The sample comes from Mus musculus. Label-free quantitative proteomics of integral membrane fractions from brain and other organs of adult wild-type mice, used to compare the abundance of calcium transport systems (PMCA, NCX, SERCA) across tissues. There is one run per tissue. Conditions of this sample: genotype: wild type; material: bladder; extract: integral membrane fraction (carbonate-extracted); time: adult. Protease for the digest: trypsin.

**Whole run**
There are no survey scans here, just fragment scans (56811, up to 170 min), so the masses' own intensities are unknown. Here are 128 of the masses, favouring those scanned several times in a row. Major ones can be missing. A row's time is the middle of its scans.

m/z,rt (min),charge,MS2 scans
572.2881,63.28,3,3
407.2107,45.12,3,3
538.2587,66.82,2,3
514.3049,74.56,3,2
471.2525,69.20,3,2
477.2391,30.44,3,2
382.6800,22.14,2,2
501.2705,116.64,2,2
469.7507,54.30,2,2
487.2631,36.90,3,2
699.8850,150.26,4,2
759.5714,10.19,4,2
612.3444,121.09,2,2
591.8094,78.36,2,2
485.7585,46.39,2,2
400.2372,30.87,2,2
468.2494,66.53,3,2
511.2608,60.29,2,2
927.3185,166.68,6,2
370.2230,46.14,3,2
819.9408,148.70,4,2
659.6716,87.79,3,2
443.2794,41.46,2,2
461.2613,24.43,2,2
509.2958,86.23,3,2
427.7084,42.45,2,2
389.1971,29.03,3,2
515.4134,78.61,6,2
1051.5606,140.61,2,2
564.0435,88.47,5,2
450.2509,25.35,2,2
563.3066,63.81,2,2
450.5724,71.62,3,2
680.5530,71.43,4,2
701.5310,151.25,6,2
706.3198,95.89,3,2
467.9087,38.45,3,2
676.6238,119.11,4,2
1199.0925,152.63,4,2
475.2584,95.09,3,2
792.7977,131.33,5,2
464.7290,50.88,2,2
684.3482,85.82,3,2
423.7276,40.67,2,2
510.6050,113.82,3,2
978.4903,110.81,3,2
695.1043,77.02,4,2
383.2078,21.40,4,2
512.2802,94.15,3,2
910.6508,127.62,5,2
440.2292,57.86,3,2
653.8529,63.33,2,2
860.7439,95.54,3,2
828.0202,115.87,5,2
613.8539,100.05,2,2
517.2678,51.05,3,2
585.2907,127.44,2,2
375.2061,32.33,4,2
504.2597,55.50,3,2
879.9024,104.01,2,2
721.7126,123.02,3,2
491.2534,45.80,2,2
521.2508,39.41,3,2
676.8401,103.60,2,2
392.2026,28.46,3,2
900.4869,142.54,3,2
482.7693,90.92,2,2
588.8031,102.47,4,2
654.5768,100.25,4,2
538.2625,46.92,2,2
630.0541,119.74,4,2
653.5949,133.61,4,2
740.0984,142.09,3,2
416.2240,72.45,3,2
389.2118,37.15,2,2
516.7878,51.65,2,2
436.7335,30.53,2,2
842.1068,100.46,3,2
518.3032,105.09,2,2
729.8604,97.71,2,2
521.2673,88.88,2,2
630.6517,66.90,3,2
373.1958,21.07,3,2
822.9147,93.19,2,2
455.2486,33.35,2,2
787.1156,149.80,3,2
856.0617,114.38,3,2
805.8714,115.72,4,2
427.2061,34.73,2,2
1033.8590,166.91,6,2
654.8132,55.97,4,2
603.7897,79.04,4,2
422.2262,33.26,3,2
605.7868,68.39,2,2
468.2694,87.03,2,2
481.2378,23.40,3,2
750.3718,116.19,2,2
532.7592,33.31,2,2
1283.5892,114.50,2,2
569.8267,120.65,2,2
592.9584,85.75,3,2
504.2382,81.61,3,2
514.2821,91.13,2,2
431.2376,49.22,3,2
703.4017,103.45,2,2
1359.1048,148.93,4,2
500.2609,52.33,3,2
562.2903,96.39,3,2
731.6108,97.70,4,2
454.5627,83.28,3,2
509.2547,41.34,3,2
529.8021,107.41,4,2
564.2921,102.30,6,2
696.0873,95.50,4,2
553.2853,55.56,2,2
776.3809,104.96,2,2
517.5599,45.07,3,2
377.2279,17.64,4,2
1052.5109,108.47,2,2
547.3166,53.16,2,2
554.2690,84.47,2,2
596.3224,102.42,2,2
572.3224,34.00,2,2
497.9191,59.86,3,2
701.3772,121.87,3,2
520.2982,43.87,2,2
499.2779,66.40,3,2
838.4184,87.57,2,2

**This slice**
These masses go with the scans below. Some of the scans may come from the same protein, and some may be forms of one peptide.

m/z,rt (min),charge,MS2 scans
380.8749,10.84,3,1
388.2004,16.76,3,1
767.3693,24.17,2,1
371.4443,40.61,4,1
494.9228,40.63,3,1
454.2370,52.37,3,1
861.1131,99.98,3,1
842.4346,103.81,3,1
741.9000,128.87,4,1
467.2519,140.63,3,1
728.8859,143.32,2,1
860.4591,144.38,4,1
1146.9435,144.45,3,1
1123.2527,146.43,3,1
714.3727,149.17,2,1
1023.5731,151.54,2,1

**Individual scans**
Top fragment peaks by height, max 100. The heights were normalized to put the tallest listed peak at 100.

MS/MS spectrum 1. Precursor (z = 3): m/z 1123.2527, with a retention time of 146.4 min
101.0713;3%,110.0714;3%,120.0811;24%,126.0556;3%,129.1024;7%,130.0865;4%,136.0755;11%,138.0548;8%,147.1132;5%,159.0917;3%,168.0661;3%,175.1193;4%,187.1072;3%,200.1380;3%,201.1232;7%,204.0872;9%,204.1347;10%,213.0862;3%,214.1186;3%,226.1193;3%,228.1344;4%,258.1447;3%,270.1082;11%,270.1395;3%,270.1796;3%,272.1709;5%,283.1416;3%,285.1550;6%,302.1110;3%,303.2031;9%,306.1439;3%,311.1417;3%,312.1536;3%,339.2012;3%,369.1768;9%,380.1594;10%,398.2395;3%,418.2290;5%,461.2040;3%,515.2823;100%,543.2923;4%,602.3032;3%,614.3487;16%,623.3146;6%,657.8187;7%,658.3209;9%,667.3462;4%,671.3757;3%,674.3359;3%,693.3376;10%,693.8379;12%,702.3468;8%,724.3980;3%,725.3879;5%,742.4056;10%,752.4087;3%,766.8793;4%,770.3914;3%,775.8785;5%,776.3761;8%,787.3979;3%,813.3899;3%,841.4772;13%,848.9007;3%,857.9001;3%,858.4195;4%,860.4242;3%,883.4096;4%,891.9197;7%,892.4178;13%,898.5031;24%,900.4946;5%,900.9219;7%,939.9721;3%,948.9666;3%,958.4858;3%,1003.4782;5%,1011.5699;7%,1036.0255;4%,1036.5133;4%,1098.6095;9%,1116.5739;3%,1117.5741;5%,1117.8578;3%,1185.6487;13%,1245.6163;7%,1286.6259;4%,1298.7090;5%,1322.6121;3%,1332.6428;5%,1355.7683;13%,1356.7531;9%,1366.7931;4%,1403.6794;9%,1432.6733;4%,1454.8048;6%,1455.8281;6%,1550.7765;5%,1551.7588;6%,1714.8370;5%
Candidates:
  ASLDRPFTDLESAFYSIVGLSSLGVQVPDVK[Carbamidomethyl], very low
  ASLDRPFTDLESAFYSIVGLSSLGVQVPD[Carbamidomethyl]VK, very low
Positional isomers that this scan does not fully resolve.
From: Dolichyl-diphosphooligosaccharide--protein glycosyltransferase subunit 2 (Rpn2, Q9DBG6), if the peptide is right
Annotated peaks, taking the likeliest candidate:
204.1347  y1
303.2031  y2
418.2290  y3
515.2823  y4
258.1447  y4++
614.3487  y5
742.4056  y6
841.4772  y7
898.5031  y8
1011.5699  y9
1098.6095  y10
1185.6487  y11
1298.7090  y12
1355.7683  y13
1454.8048  y14
543.2923  b5
787.3979  b7
1003.4782  b9
1116.5739  b10
1245.6163  b11
623.3146  b11++
1332.6428  b12
1403.6794  b13
702.3468  b13++
1550.7765  b14
775.8785  b14++
900.9219  b16++
187.1072  y1-NH3
724.3980  y6-H2O
725.3879  y6-NH3
900.4946  y17-H2O++
369.1768  b4-H2O
770.3914  b7-NH3
657.8187  b12-H2O++
658.3209  b12-NH3++
693.3376  b13-H2O++
693.8379  b13-NH3++
766.8793  b14-H2O++
848.9007  b15-NH3++
891.9197  b16-H2O++
892.4178  b16-NH3++
948.9666  b17-NH3++
1117.5741  parent-NH3+++
200.1380  internal VQ-CO
201.1232  internal SL
213.0862  internal PD
228.1344  internal VQ
270.1796  internal IVG
283.1416  internal FY-CO
285.1550  internal GVQ
306.1439  internal SAF
311.1417  internal FY
312.1536  internal VPD
398.2395  internal LGVQ
461.2040  internal PFTD
101.0713  Imm-Q
120.0811  Imm-F
136.0755  Imm-Y
776.3761  b14++ isotope

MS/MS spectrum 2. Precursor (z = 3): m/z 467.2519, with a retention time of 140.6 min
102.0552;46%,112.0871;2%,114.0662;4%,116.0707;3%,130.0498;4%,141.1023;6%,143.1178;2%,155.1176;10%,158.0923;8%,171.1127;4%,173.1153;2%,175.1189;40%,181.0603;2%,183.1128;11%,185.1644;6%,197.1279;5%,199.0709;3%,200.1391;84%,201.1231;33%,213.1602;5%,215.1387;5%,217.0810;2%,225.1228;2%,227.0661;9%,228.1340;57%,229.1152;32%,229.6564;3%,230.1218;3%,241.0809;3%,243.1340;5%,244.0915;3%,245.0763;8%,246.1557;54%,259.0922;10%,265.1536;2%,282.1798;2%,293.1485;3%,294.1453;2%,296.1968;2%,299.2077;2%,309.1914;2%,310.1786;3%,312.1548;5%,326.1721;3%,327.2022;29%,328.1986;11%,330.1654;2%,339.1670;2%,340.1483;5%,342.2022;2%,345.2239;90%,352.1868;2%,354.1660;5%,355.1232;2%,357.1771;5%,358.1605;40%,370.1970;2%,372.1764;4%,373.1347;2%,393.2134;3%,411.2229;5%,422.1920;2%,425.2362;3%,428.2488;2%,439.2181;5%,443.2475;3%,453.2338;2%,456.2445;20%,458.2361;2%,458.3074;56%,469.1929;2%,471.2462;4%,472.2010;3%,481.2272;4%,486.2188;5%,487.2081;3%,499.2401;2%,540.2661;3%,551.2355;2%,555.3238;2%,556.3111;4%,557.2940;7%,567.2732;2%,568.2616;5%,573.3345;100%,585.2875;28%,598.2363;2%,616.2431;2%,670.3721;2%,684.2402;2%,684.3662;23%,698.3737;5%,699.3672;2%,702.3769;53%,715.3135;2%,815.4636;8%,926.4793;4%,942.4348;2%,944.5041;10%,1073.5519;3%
Candidates:
  NIVEEIEDLVAR, very high
From: Dolichyl-diphosphooligosaccharide--protein glycosyltransferase subunit 2 (Rpn2, Q9DBG6)
Annotated peaks:
175.1189  y1
246.1557  y2
345.2239  y3
173.1153  y3++
458.3074  y4
229.6564  y4++
573.3345  y5
702.3769  y6
815.4636  y7
944.5041  y8
1073.5519  y9
228.1340  b2
327.2022  b3
456.2445  b4
585.2875  b5
698.3737  b6
942.4348  b8
158.0923  y1-NH3
328.1986  y3-NH3
555.3238  y5-H2O
556.3111  y5-NH3
684.3662  y6-H2O
309.1914  b3-H2O
310.1786  b3-NH3
439.2181  b4-NH3
567.2732  b5-H2O
568.2616  b5-NH3
200.1391  a2
299.2077  a3
428.2488  a4
557.2940  a5
670.3721  a6
143.1178  internal VA-CO
171.1127  internal VA
185.1644  internal IV-CO
213.1602  internal IV
215.1387  internal EI-CO
217.0810  internal ED-CO
225.1228  internal EI-H2O
227.0661  internal ED-H2O
241.0809  internal EE-H2O
243.1340  internal EI
245.0763  internal ED
259.0922  internal EE
340.1483  internal VEE-H2O
342.2022  internal IVE
354.1660  internal EEI-H2O
358.1605  internal VEE
372.1764  internal EEI
471.2462  internal IVEE
102.0552  Imm-E
112.0871  Imm-R-NH3

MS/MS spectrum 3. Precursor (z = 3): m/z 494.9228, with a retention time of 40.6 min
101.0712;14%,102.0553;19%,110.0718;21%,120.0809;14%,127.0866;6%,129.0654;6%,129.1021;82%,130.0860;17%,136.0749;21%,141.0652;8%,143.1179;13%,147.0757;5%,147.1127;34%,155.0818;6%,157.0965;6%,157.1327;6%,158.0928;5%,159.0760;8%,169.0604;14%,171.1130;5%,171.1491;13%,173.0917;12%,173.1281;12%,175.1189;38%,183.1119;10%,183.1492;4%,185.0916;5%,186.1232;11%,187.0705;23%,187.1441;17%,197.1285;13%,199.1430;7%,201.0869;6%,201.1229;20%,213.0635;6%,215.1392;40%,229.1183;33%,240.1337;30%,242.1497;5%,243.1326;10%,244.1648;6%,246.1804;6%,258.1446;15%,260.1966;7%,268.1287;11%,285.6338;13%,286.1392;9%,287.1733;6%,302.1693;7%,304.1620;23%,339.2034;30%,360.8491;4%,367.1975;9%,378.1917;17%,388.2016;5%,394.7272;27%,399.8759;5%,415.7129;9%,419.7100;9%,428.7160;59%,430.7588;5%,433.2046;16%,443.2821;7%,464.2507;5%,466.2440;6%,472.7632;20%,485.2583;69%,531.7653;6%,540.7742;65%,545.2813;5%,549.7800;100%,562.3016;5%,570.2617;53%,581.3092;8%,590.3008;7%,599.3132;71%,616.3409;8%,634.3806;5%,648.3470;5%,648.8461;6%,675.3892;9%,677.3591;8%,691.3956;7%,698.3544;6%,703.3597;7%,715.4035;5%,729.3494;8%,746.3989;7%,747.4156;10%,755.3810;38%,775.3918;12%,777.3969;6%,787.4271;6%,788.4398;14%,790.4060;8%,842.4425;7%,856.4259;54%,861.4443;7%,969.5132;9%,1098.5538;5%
Candidates:
  EGVVEITGKHEER, very high
From: Heat shock protein beta-1 (Hspb1, P14602)
Annotated peaks:
175.1189  y1
304.1620  y2
433.2046  y3
570.2617  y4
285.6338  y4++
698.3544  y5
755.3810  y6
378.1917  y6++
856.4259  y7
428.7160  y7++
969.5132  y8
485.2583  y8++
1098.5538  y9
549.7800  y9++
599.3132  y10++
399.8759  y10+++
648.8461  y11++
677.3591  y12++
187.0705  b2
286.1392  b3
590.3008  b11++
158.0928  y1-NH3
419.7100  y7-H2O++
540.7742  y9-H2O++
169.0604  b2-H2O
268.1287  b3-H2O
367.1975  b4-H2O
102.0553  a1
159.0760  a2
258.1446  a3
129.1021  internal GV-CO
157.0965  internal GV
171.1491  internal VV-CO
186.1232  internal GK
187.1441  internal IT-CO
197.1285  internal IT-H2O
199.1430  internal VV
201.1229  internal VE-CO
215.1392  internal IT
229.1183  internal VE
243.1326  internal EI
287.1733  internal TGK
110.0718  Imm-H

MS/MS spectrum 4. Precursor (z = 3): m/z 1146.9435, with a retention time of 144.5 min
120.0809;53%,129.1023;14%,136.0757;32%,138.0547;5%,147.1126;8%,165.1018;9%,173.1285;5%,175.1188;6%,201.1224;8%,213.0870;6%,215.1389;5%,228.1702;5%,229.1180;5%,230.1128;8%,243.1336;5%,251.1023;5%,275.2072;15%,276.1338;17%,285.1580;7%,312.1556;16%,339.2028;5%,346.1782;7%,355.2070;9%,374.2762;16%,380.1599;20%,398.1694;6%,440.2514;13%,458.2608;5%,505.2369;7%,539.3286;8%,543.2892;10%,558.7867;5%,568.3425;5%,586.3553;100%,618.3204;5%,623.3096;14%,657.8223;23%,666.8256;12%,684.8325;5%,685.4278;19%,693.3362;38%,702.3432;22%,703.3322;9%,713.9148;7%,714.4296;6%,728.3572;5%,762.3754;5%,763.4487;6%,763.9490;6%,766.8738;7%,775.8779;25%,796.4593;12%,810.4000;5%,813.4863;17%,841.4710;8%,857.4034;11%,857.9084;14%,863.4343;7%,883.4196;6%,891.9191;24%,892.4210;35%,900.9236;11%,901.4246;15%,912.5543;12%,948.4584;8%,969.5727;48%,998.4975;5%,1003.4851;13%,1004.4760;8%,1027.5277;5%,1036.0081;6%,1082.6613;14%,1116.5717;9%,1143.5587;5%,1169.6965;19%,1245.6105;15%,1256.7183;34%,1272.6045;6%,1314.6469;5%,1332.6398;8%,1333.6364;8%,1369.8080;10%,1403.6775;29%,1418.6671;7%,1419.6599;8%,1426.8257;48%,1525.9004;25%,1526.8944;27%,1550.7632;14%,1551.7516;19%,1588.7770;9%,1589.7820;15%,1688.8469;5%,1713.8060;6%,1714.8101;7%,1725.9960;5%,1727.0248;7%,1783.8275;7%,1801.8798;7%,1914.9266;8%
Candidates:
  ASLDRPFTDLESAFYSIVGLSSLGVQVPDVKK, very high
From: Dolichyl-diphosphooligosaccharide--protein glycosyltransferase subunit 2 (Rpn2, Q9DBG6)
Annotated peaks:
147.1126  y1
275.2072  y2
374.2762  y3
586.3553  y5
685.4278  y6
813.4863  y7
912.5543  y8
969.5727  y9
1082.6613  y10
1169.6965  y11
1256.7183  y12
1369.8080  y13
1426.8257  y14
713.9148  y14++
1525.9004  y15
763.4487  y15++
1725.9960  y17
543.2892  b5
1003.4851  b9
1116.5717  b10
558.7867  b10++
1245.6105  b11
623.3096  b11++
1332.6398  b12
666.8256  b12++
1403.6775  b13
702.3432  b13++
1550.7632  b14
775.8779  b14++
1713.8060  b15
857.4034  b15++
900.9236  b16++
129.1023  y1-H2O
568.3425  y5-H2O
796.4593  y7-NH3
1314.6469  b12-H2O
657.8223  b12-H2O++
693.3362  b13-H2O++
766.8738  b14-H2O++
1783.8275  b16-NH3
891.9191  b16-H2O++
892.4210  b16-NH3++
948.4584  b17-H2O++
998.4975  b18-NH3++
173.1285  internal SL-CO
201.1224  internal SL
213.0870  internal PD
215.1389  internal LE-CO
228.1702  internal VK
229.1180  internal LD
243.1336  internal LE
251.1023  internal YS
285.1580  internal GVQ
312.1556  internal VPD
346.1782  internal PFT
380.1599  internal FYS-H2O
398.1694  internal FYS
440.2514  internal PDVK
703.3322  internal PFTDLE
120.0809  Imm-F
136.0757  Imm-Y
763.9490  y15++ isotope
857.9084  b15++ isotope
901.4246  b16++ isotope
1333.6364  b12 isotope
1526.8944  y15 isotope
1714.8101  b15 isotope

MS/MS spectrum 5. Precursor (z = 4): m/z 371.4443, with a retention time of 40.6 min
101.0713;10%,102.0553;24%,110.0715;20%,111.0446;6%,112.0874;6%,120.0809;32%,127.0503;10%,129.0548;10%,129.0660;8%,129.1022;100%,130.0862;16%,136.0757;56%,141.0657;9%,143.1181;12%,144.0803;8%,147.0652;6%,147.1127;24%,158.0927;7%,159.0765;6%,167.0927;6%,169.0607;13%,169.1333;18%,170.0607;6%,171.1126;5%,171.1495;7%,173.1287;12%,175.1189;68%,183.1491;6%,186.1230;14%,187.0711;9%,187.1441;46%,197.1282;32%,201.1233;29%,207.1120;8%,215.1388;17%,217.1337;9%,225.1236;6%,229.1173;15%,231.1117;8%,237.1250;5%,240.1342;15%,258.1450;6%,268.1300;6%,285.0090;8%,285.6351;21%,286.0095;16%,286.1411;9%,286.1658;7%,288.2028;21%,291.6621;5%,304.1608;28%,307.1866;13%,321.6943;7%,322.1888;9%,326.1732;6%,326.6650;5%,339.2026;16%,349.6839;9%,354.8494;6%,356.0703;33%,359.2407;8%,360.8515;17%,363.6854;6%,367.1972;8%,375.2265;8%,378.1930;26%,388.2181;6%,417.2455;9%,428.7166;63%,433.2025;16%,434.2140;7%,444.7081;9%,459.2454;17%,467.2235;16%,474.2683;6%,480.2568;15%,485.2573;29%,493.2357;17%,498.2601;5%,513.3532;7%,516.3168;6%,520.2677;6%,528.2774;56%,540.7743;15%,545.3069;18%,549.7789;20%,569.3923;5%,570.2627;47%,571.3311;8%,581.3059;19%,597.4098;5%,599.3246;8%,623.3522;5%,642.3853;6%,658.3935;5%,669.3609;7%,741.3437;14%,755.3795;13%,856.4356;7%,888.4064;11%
The same neutral mass as scan 3, at another charge and at about the same time. Recurring here: scan 3's y4, y4++, y6, y6++, y7, y7++, y8++ and y9++.
Candidates:
  EGVVEITGKHEER, very high
From: Heat shock protein beta-1 (Hspb1, P14602)
Annotated peaks:
175.1189  y1
304.1608  y2
433.2025  y3
570.2627  y4
285.6351  y4++
349.6839  y5++
755.3795  y6
378.1930  y6++
856.4356  y7
428.7166  y7++
485.2573  y8++
549.7789  y9++
187.0711  b2
286.1411  b3
158.0927  y1-NH3
540.7743  y9-H2O++
169.0607  b2-H2O
268.1300  b3-H2O
367.1972  b4-H2O
581.3059  b11-H2O++
102.0553  a1
159.0765  a2
258.1450  a3
110.0715  Imm-H
112.0874  Imm-R-NH3

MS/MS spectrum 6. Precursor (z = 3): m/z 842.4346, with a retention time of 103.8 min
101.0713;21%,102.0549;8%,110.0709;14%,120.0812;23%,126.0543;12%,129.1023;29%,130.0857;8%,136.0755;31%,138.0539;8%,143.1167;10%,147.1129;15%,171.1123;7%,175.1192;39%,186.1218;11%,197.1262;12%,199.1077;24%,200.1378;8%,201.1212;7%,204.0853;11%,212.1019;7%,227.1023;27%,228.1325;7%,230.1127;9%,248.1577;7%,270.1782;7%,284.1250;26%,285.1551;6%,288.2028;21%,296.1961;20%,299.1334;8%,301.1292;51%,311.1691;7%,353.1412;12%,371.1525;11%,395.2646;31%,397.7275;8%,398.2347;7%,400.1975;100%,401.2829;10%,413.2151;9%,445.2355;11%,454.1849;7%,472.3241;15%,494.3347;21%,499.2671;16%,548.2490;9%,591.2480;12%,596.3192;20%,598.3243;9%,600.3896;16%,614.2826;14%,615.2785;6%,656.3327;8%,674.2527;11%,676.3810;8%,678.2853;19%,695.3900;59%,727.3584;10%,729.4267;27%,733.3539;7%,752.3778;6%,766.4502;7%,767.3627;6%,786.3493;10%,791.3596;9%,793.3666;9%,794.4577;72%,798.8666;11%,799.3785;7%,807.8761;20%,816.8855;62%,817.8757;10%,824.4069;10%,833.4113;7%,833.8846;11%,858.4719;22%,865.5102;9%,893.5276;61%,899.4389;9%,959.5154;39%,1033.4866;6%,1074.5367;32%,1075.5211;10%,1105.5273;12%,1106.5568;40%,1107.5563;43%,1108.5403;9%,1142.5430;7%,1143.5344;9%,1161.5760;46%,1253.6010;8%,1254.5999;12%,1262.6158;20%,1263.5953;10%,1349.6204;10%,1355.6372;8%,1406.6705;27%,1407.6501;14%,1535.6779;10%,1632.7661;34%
Candidates:
  YHVPVVVVPEGSTSDTQ[Deamidated]EQAILR, very high
From: Dolichyl-diphosphooligosaccharide--protein glycosyltransferase subunit 2 (Rpn2, Q9DBG6)
Annotated peaks:
175.1192  y1
288.2028  y2
401.2829  y3
472.3241  y4
600.3896  y5
729.4267  y6
858.4719  y7
959.5154  y8
1074.5367  y9
1161.5760  y10
1262.6158  y11
1406.6705  y13
1632.7661  y15
816.8855  y15++
301.1292  b2
400.1975  b3
596.3192  b5
695.3900  b6
794.4577  b7
397.7275  b7++
893.5276  b8
807.8761  y15-H2O++
199.1077  internal PE-CO
227.1023  internal PE
284.1250  internal PEG
296.1961  internal VPV
395.2646  internal VPVV
494.3347  internal PVVVV
101.0713  Imm-Q
102.0549  Imm-E
110.0709  Imm-H
136.0755  Imm-Y

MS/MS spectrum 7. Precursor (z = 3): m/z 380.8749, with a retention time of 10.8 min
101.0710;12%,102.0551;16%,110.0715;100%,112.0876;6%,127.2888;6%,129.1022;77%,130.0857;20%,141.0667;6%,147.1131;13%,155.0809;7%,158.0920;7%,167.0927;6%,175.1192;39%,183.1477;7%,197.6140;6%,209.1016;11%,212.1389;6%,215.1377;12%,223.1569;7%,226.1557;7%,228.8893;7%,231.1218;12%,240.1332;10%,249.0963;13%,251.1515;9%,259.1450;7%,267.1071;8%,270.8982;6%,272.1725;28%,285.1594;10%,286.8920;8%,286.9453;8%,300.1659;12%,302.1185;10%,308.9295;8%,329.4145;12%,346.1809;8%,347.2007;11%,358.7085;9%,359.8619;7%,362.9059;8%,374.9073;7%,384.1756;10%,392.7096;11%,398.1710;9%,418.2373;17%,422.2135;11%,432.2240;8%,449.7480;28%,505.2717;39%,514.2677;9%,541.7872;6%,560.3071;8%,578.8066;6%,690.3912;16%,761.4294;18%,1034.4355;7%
Candidates:
  LEHAK[Carbamidomethyl]SAATR, moderate
From: Dolichyl-diphosphooligosaccharide--protein glycosyltransferase subunit 2 (Rpn2, Q9DBG6), if the peptide is right
Annotated peaks:
175.1192  y1
347.2007  y3
418.2373  y4
505.2717  y5
690.3912  y6
761.4294  y7
449.7480  y8++
300.1659  y8+++
514.2677  y9++
158.0920  y1-NH3
259.1450  y2-NH3
215.1377  a2
102.0551  Imm-E
110.0715  Imm-H
112.0876  Imm-R-NH3

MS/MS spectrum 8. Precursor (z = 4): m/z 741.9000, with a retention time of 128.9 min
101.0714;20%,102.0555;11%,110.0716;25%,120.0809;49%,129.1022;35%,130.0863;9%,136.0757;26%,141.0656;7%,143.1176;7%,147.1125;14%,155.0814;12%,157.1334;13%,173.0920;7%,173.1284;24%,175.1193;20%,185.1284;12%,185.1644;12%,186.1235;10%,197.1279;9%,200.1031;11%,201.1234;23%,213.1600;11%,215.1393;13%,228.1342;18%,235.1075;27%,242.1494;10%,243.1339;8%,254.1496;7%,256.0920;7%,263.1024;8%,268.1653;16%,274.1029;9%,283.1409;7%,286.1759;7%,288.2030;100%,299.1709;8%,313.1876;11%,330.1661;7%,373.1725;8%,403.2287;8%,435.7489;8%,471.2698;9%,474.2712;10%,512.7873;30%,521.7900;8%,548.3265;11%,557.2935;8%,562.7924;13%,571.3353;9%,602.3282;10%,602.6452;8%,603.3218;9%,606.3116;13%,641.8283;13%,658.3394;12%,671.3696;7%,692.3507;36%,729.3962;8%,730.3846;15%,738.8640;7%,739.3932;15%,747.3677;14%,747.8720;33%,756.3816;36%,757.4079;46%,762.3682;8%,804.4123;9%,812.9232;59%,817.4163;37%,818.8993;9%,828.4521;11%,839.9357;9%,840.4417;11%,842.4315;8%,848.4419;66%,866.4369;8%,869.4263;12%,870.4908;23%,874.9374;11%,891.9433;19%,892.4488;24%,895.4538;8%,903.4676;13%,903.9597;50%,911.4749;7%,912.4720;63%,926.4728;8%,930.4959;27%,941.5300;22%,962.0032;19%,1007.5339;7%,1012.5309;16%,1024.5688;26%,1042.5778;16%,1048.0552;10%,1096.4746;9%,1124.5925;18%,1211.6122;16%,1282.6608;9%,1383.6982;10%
Candidates:
  LGKEETVLATVQALQTASH[Carbamidomethyl]LSQQADLR, high
From: Dolichyl-diphosphooligosaccharide--protein glycosyltransferase subunit 2 (Rpn2, Q9DBG6)
Annotated peaks:
175.1193  y1
288.2030  y2
403.2287  y3
474.2712  y4
602.3282  y5
730.3846  y6
817.4163  y7
930.4959  y8
1124.5925  y9
562.7924  y9++
1211.6122  y10
606.3116  y10++
1282.6608  y11
641.8283  y11++
1383.6982  y12
692.3507  y12++
756.3816  y13++
812.9232  y14++
848.4419  y15++
912.4720  y16++
962.0032  y17++
1012.5309  y18++
1048.0552  y19++
557.2935  b5
658.3394  b6
757.4079  b7
870.4908  b8
435.7489  b8++
941.5300  b9
471.2698  b9++
1042.5778  b10
521.7900  b10++
747.3677  y13-H2O++
747.8720  y13-NH3++
804.4123  y14-NH3++
839.9357  y15-NH3++
903.4676  y16-H2O++
903.9597  y16-NH3++
739.3932  b7-H2O
1024.5688  b10-H2O
512.7873  b10-H2O++
143.1176  a2
155.0814  internal AT-H2O
157.1334  internal LA-CO
173.0920  internal AT
173.1284  internal TV-CO
185.1284  internal LA
185.1644  internal VL-CO
186.1235  internal GK
200.1031  internal QA
201.1234  internal TV
213.1600  internal VL
228.1342  internal VQ
242.1494  internal LQ
268.1653  internal LAT-H2O
286.1759  internal LAT
299.1709  internal VQA
313.1876  internal QAL
330.1661  internal ETV
101.0714  Imm-Q
102.0555  Imm-E
110.0716  Imm-H
840.4417  y15-NH3++ isotope

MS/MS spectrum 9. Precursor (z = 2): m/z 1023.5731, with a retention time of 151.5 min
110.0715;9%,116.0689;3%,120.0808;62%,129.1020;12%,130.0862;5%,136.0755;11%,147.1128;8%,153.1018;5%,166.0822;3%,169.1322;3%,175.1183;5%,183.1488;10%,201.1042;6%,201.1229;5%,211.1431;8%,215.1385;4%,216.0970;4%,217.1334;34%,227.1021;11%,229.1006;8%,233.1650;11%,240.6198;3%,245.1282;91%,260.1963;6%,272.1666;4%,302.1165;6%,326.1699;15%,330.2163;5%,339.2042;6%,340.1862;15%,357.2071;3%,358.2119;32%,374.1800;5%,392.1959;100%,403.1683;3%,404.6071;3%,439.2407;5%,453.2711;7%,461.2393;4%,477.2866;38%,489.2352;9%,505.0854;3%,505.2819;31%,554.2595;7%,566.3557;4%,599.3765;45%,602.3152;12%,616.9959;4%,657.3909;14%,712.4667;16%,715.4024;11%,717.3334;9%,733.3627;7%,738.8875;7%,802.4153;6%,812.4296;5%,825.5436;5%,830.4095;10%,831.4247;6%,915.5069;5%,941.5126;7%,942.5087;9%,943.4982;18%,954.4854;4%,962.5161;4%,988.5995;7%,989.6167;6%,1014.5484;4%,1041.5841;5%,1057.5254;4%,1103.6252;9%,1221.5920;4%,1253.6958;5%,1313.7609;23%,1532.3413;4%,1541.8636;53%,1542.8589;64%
Candidates:
  FPFIPMPLDYILPELLK, very high
From: Branched-chain alpha-ketoacid dehydrogenase kinase (Bckdk, O55028)
Annotated peaks:
147.1128  y1
260.1963  y2
599.3765  y5
712.4667  y6
825.5436  y7
988.5995  y8
1103.6252  y9
1313.7609  y11
657.3909  y11++
1541.8636  y13
245.1282  b2
392.1959  b3
505.2819  b4
733.3627  b6
943.4982  b8
1221.5920  b10
129.1020  y1-H2O
130.0862  y1-NH3
941.5126  y16-NH3++
374.1800  b3-H2O
812.4296  b7-H2O
217.1334  a2
477.2866  a4
1014.5484  parent-H2O++
183.1488  internal IP-CO
201.1042  internal PM-CO
211.1431  internal IP
227.1021  internal PE
229.1006  internal PM
326.1699  internal PLD
340.1862  internal LPE
358.2119  internal PFI
453.2711  internal ILPE
489.2352  internal PLDY
554.2595  internal PMPLD
602.3152  internal PLDYI
715.4024  internal PLDYIL
120.0808  Imm-F
136.0755  Imm-Y
1542.8589  y13 isotope

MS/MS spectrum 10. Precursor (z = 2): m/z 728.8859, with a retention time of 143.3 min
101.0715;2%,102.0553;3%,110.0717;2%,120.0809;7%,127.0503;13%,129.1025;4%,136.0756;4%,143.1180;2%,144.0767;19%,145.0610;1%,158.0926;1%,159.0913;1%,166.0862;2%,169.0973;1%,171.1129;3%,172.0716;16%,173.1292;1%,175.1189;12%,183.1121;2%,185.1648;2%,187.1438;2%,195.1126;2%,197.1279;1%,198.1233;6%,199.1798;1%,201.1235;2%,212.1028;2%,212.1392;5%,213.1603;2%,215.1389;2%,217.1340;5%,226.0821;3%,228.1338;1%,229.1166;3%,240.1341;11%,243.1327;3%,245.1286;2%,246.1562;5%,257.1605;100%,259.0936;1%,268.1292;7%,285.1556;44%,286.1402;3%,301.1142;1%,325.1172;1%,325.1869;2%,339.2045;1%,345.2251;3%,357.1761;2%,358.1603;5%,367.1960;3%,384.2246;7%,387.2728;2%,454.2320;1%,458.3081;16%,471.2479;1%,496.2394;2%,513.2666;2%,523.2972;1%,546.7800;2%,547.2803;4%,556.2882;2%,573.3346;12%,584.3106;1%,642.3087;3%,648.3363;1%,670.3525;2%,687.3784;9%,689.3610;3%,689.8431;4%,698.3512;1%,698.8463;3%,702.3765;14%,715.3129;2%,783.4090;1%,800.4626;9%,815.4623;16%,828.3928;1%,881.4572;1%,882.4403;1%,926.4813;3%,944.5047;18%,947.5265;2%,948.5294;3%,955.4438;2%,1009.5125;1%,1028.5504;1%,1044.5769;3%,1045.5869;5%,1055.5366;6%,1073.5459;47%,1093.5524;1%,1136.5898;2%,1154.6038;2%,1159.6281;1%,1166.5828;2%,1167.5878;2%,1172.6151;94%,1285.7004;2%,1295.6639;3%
Relative to scan 2, this peptide measures about 57.02 Da heavier. Shared peaks include scan 2's y2, y3, y4, y5, y6, y7, y8 and y9. Shifted by that mass: scan 2's b2 to 285.1556, b3 to 384.2246, b4 to 513.2666, b5 to 642.3087.
Candidates:
  [Carbamidomethyl]-NIVEEIEDLVAR, moderate
From: Dolichyl-diphosphooligosaccharide--protein glycosyltransferase subunit 2 (Rpn2, Q9DBG6), if the peptide is right
Annotated peaks:
175.1189  y1
246.1562  y2
345.2251  y3
458.3081  y4
573.3346  y5
702.3765  y6
815.4623  y7
944.5047  y8
1073.5459  y9
1172.6151  y10
1285.7004  y11
172.0716  b1
285.1556  b2
384.2246  b3
513.2666  b4
642.3087  b5
158.0926  y1-NH3
1055.5366  y9-H2O
1154.6038  y10-H2O
268.1292  b2-NH3
367.1960  b3-NH3
496.2394  b4-NH3
144.0767  a1
257.1605  a2
143.1180  internal VA-CO
171.1129  internal VA
185.1648  internal IV-CO
201.1235  internal VE-CO
213.1603  internal IV
215.1389  internal EI-CO
229.1166  internal VE
243.1327  internal EI
259.0936  internal EE
358.1603  internal VEE
471.2479  internal IVEE
102.0553  Imm-E

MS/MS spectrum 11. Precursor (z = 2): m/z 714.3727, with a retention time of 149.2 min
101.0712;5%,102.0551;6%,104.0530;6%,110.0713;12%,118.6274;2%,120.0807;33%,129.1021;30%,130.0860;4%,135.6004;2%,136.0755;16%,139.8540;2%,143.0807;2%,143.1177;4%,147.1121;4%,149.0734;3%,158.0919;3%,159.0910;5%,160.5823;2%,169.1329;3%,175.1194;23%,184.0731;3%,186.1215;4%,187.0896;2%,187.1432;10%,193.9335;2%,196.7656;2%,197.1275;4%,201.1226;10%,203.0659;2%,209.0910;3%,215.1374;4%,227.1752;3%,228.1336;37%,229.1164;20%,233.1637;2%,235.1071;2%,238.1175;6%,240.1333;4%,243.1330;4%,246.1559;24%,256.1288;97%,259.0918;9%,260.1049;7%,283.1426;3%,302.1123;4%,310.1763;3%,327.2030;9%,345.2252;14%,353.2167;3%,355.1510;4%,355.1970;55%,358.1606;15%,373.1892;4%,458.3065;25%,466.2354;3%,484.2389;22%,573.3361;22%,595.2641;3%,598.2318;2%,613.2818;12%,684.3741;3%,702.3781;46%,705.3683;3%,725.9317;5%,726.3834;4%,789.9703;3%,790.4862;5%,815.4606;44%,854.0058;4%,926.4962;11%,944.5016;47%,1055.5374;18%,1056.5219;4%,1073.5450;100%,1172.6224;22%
Compared with scan 2, the neutral mass is about 28.00 Da heavier. Recurring here: that scan's y2, y3, y4, y5, y6, y7, y8 and y9. Moved by the same mass: that scan's b2 to 256.1288, b3 to 355.1970, b4 to 484.2389, b5 to 613.2818.
Candidates:
  [Formyl]-NIVEEIEDLVAR, high
From: Dolichyl-diphosphooligosaccharide--protein glycosyltransferase subunit 2 (Rpn2, Q9DBG6)
Annotated peaks:
175.1194  y1
246.1559  y2
345.2252  y3
458.3065  y4
573.3361  y5
702.3781  y6
815.4606  y7
944.5016  y8
1073.5450  y9
1172.6224  y10
256.1288  b2
355.1970  b3
484.2389  b4
613.2818  b5
158.0919  y1-NH3
926.4962  y8-H2O
1055.5374  y9-H2O
1056.5219  y9-NH3
238.1175  b2-H2O
228.1336  a2
327.2030  a3
705.3683  parent-H2O++
201.1226  internal VE-CO
215.1374  internal EI-CO
229.1164  internal VE
243.1330  internal EI
259.0918  internal EE
358.1606  internal VEE
102.0551  Imm-E

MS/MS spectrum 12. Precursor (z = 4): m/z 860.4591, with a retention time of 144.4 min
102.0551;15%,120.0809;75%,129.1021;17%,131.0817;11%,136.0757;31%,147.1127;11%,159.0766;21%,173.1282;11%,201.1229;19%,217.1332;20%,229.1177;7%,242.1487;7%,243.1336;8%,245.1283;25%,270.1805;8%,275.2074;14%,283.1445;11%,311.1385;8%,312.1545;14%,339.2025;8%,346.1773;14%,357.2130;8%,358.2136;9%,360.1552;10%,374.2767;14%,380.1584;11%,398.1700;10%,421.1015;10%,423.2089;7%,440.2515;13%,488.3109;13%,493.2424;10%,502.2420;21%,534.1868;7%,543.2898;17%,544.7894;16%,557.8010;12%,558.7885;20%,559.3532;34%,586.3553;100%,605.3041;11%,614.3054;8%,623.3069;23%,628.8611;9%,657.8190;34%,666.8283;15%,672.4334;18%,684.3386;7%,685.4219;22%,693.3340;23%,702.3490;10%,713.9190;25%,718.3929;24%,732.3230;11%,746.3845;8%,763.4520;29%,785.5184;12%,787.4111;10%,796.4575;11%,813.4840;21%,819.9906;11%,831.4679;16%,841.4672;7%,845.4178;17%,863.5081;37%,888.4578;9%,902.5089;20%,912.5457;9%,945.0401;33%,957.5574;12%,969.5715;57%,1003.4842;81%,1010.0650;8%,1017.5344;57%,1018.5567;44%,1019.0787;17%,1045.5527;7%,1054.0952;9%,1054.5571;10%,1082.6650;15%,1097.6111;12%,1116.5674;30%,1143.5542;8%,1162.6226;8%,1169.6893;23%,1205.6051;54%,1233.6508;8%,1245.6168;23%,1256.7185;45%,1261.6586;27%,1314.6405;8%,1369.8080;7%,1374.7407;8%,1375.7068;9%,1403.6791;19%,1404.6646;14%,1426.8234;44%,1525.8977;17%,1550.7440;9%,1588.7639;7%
The same neutral mass as scan 4, in a different charge state and at about the same time. The peaks in common include scan 4's y10, y11, y12, y13, y14, y14++, y15 and y15++.
Candidates:
  ASLDRPFTDLESAFYSIVGLSSLGVQVPDVKK, very high
From: Dolichyl-diphosphooligosaccharide--protein glycosyltransferase subunit 2 (Rpn2, Q9DBG6)
Annotated peaks:
147.1127  y1
275.2074  y2
374.2767  y3
586.3553  y5
685.4219  y6
813.4840  y7
912.5457  y8
969.5715  y9
1082.6650  y10
1169.6893  y11
1256.7185  y12
628.8611  y12++
1369.8080  y13
1426.8234  y14
713.9190  y14++
1525.8977  y15
763.4520  y15++
819.9906  y16++
863.5081  y17++
945.0401  y18++
1054.0952  y20++
1097.6111  y21++
159.0766  b2
543.2898  b5
787.4111  b7
888.4578  b8
1003.4842  b9
502.2420  b9++
1116.5674  b10
558.7885  b10++
1245.6168  b11
623.3069  b11++
666.8283  b12++
1403.6791  b13
702.3490  b13++
1550.7440  b14
129.1021  y1-H2O
796.4575  y7-NH3
1010.0650  y19-NH3++
493.2424  b9-H2O++
614.3054  b11-H2O++
1314.6405  b12-H2O
657.8190  b12-H2O++
693.3340  b13-H2O++
131.0817  a2
173.1282  internal SL-CO
201.1229  internal SL
217.1332  internal PF-CO
229.1177  internal LD
243.1336  internal LE
245.1283  internal PF
270.1805  internal IVG
283.1445  internal FY-CO
311.1385  internal FY
312.1545  internal VPD
346.1773  internal PFT
357.2130  internal SIVG
380.1584  internal FYS-H2O
398.1700  internal FYS
440.2515  internal PDVK
102.0551  Imm-E
120.0809  Imm-F
136.0757  Imm-Y

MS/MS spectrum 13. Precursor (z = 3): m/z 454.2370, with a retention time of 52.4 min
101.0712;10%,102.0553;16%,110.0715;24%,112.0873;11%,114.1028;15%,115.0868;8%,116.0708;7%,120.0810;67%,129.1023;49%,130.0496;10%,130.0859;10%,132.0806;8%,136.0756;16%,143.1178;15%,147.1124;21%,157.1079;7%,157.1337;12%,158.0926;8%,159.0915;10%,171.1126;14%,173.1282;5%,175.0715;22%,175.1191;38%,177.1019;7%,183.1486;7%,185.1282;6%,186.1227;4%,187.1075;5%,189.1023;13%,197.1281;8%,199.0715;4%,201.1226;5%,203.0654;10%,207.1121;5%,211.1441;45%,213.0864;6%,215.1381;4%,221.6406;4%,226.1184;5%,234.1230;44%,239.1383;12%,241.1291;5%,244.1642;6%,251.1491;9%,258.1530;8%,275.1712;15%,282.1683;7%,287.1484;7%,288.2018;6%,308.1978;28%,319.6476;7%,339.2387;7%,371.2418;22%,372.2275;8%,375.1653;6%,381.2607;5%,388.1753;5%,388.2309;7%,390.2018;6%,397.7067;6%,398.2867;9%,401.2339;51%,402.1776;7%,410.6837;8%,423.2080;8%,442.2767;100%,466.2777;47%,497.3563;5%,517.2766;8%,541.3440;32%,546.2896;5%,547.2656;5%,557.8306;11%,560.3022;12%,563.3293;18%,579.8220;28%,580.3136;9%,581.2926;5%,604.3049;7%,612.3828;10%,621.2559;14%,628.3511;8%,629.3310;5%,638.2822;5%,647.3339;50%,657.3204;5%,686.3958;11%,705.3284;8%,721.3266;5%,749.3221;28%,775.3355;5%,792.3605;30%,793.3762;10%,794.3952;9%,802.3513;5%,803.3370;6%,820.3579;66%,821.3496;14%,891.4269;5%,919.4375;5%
Candidates:
  FRPLNESEVNR, low
From: Kinesin-1 heavy chain (Kif5b, Q61768), if the peptide is right
Annotated peaks:
175.1191  y1
388.2309  y3
517.2766  y4
604.3049  y5
401.2339  b3
628.3511  b5
157.1079  y1-H2O
158.0926  y1-NH3
287.1484  b2-NH3
102.0553  Imm-E
112.0873  Imm-R-NH3
120.0810  Imm-F

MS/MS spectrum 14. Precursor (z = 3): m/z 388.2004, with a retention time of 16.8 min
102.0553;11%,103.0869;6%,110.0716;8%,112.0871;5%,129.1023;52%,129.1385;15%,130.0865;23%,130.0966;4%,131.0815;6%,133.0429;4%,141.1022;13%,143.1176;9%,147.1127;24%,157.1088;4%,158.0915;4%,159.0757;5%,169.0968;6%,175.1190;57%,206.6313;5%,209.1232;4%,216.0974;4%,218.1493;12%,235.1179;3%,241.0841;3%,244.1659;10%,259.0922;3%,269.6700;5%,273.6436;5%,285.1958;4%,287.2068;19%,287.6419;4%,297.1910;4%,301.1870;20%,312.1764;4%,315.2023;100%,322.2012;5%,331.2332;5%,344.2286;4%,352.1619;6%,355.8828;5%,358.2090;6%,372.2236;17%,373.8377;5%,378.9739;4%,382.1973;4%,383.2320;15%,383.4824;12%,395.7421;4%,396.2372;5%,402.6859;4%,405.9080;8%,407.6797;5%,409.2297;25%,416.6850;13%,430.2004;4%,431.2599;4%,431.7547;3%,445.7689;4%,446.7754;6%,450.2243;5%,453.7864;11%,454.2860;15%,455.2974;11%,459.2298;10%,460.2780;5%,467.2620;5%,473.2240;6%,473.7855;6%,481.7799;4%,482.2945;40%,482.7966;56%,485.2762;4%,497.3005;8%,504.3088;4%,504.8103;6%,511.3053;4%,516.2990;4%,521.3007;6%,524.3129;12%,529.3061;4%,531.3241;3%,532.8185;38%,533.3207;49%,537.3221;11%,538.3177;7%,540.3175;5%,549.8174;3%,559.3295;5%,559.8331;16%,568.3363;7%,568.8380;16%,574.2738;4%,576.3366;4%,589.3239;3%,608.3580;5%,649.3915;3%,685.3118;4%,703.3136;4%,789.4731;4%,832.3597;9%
Candidates:
  RKC[Carbamidomethyl]EEELAK, high
From: Kinesin-1 heavy chain (Kif5b, Q61768)
Annotated peaks:
147.1127  y1
218.1493  y2
331.2332  y3
460.2780  y4
589.3239  y5
574.2738  b4
287.6419  b4++
703.3136  b5
352.1619  b5++
832.3597  b6
416.6850  b6++
473.2240  b7++
129.1023  y1-H2O
130.0865  y1-NH3
685.3118  b5-H2O
407.6797  b6-H2O++
382.1973  parent-H2O+++
102.0553  Imm-E
112.0871  Imm-R-NH3
133.0429  Imm-C(cam)

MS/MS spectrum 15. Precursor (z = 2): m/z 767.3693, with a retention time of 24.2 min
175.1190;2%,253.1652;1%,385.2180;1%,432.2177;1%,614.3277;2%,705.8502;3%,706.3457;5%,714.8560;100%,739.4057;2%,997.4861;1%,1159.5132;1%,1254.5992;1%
Candidates: unassigned

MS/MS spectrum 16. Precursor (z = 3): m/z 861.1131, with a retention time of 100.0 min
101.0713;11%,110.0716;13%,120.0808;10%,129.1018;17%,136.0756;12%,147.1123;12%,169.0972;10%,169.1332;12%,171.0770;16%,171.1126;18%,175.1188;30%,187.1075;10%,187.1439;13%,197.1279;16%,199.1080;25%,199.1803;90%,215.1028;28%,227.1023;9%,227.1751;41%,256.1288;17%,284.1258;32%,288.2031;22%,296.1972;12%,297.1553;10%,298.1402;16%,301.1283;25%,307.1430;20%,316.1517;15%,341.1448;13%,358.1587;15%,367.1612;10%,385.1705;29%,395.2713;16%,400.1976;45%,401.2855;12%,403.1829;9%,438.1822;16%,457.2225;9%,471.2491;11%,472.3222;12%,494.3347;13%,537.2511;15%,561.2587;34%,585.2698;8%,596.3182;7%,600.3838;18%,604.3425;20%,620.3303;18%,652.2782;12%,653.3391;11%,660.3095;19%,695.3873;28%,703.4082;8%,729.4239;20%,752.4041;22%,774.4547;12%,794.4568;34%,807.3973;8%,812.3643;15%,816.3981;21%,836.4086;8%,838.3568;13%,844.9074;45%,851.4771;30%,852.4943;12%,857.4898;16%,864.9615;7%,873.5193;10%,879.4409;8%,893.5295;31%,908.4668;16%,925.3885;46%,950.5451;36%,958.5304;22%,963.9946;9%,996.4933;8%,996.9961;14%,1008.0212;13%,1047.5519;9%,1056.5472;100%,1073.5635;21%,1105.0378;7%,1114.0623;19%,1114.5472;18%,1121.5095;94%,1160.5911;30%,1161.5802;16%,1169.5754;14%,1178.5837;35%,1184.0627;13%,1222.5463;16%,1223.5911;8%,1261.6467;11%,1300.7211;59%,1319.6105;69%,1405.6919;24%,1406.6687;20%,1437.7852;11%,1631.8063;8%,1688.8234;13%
Candidates:
  YHVPVVVVPE[Carbamidomethyl]GSTSDTQEQAILR, low
From: Dolichyl-diphosphooligosaccharide--protein glycosyltransferase subunit 2 (Rpn2, Q9DBG6), if the peptide is right
Annotated peaks:
175.1188  y1
288.2031  y2
401.2855  y3
472.3222  y4
600.3838  y5
729.4239  y6
857.4898  y7
958.5304  y8
1073.5635  y9
1160.5911  y10
1261.6467  y11
1405.6919  y13
1688.8234  y15
844.9074  y15++
301.1283  b2
400.1976  b3
596.3182  b5
695.3873  b6
794.4568  b7
893.5295  b8
296.1972  internal VPV
341.1448  internal PE[Carbamidomethyl]G
494.3347  internal PVVVV
101.0713  Imm-Q
110.0716  Imm-H
136.0756  Imm-Y

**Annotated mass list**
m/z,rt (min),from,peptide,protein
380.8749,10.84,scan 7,LEHAK[Carbamidomethyl]SAATR (uncertain),"Rpn2, if the peptide is right"
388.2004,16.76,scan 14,RKC[Carbamidomethyl]EEELAK,Kif5b
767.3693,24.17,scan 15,unassigned,-
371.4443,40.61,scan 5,EGVVEITGKHEER,Hspb1
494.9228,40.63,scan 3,EGVVEITGKHEER,Hspb1
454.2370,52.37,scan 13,FRPLNESEVNR (uncertain),"Kif5b, if the peptide is right"
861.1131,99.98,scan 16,YHVPVVVVPE[Carbamidomethyl]GSTSDTQEQAILR (only a guess),"Rpn2, if the peptide is right"
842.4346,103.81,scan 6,YHVPVVVVPEGSTSDTQ[Deamidated]EQAILR,Rpn2
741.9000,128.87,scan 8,LGKEETVLATVQALQTASH[Carbamidomethyl]LSQQADLR,Rpn2
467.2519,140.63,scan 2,NIVEEIEDLVAR,Rpn2
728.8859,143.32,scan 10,[Carbamidomethyl]-NIVEEIEDLVAR (uncertain),"Rpn2, if the peptide is right"
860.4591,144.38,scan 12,ASLDRPFTDLESAFYSIVGLSSLGVQVPDVKK,Rpn2
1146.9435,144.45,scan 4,ASLDRPFTDLESAFYSIVGLSSLGVQVPDVKK,Rpn2
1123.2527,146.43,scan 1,ASLDRPFTDLESAFYSIVGLSSLGVQVPDVK[Carbamidomethyl] (only a guess),"Rpn2, if the peptide is right"
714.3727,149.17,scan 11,[Formyl]-NIVEEIEDLVAR,Rpn2
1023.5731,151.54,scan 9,FPFIPMPLDYILPELLK,Bckdk

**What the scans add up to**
- Scans 2, 4, 6, 8, 11 and 12: 4 peptides of Dolichyl-diphosphooligosaccharide--protein glycosyltransferase subunit 2 (Rpn2, Q9DBG6). These scans cover residues 39-70, 152-190 and 267-289 of its 631 residues. Scans 1, 7, 10 and 16 may belong here too.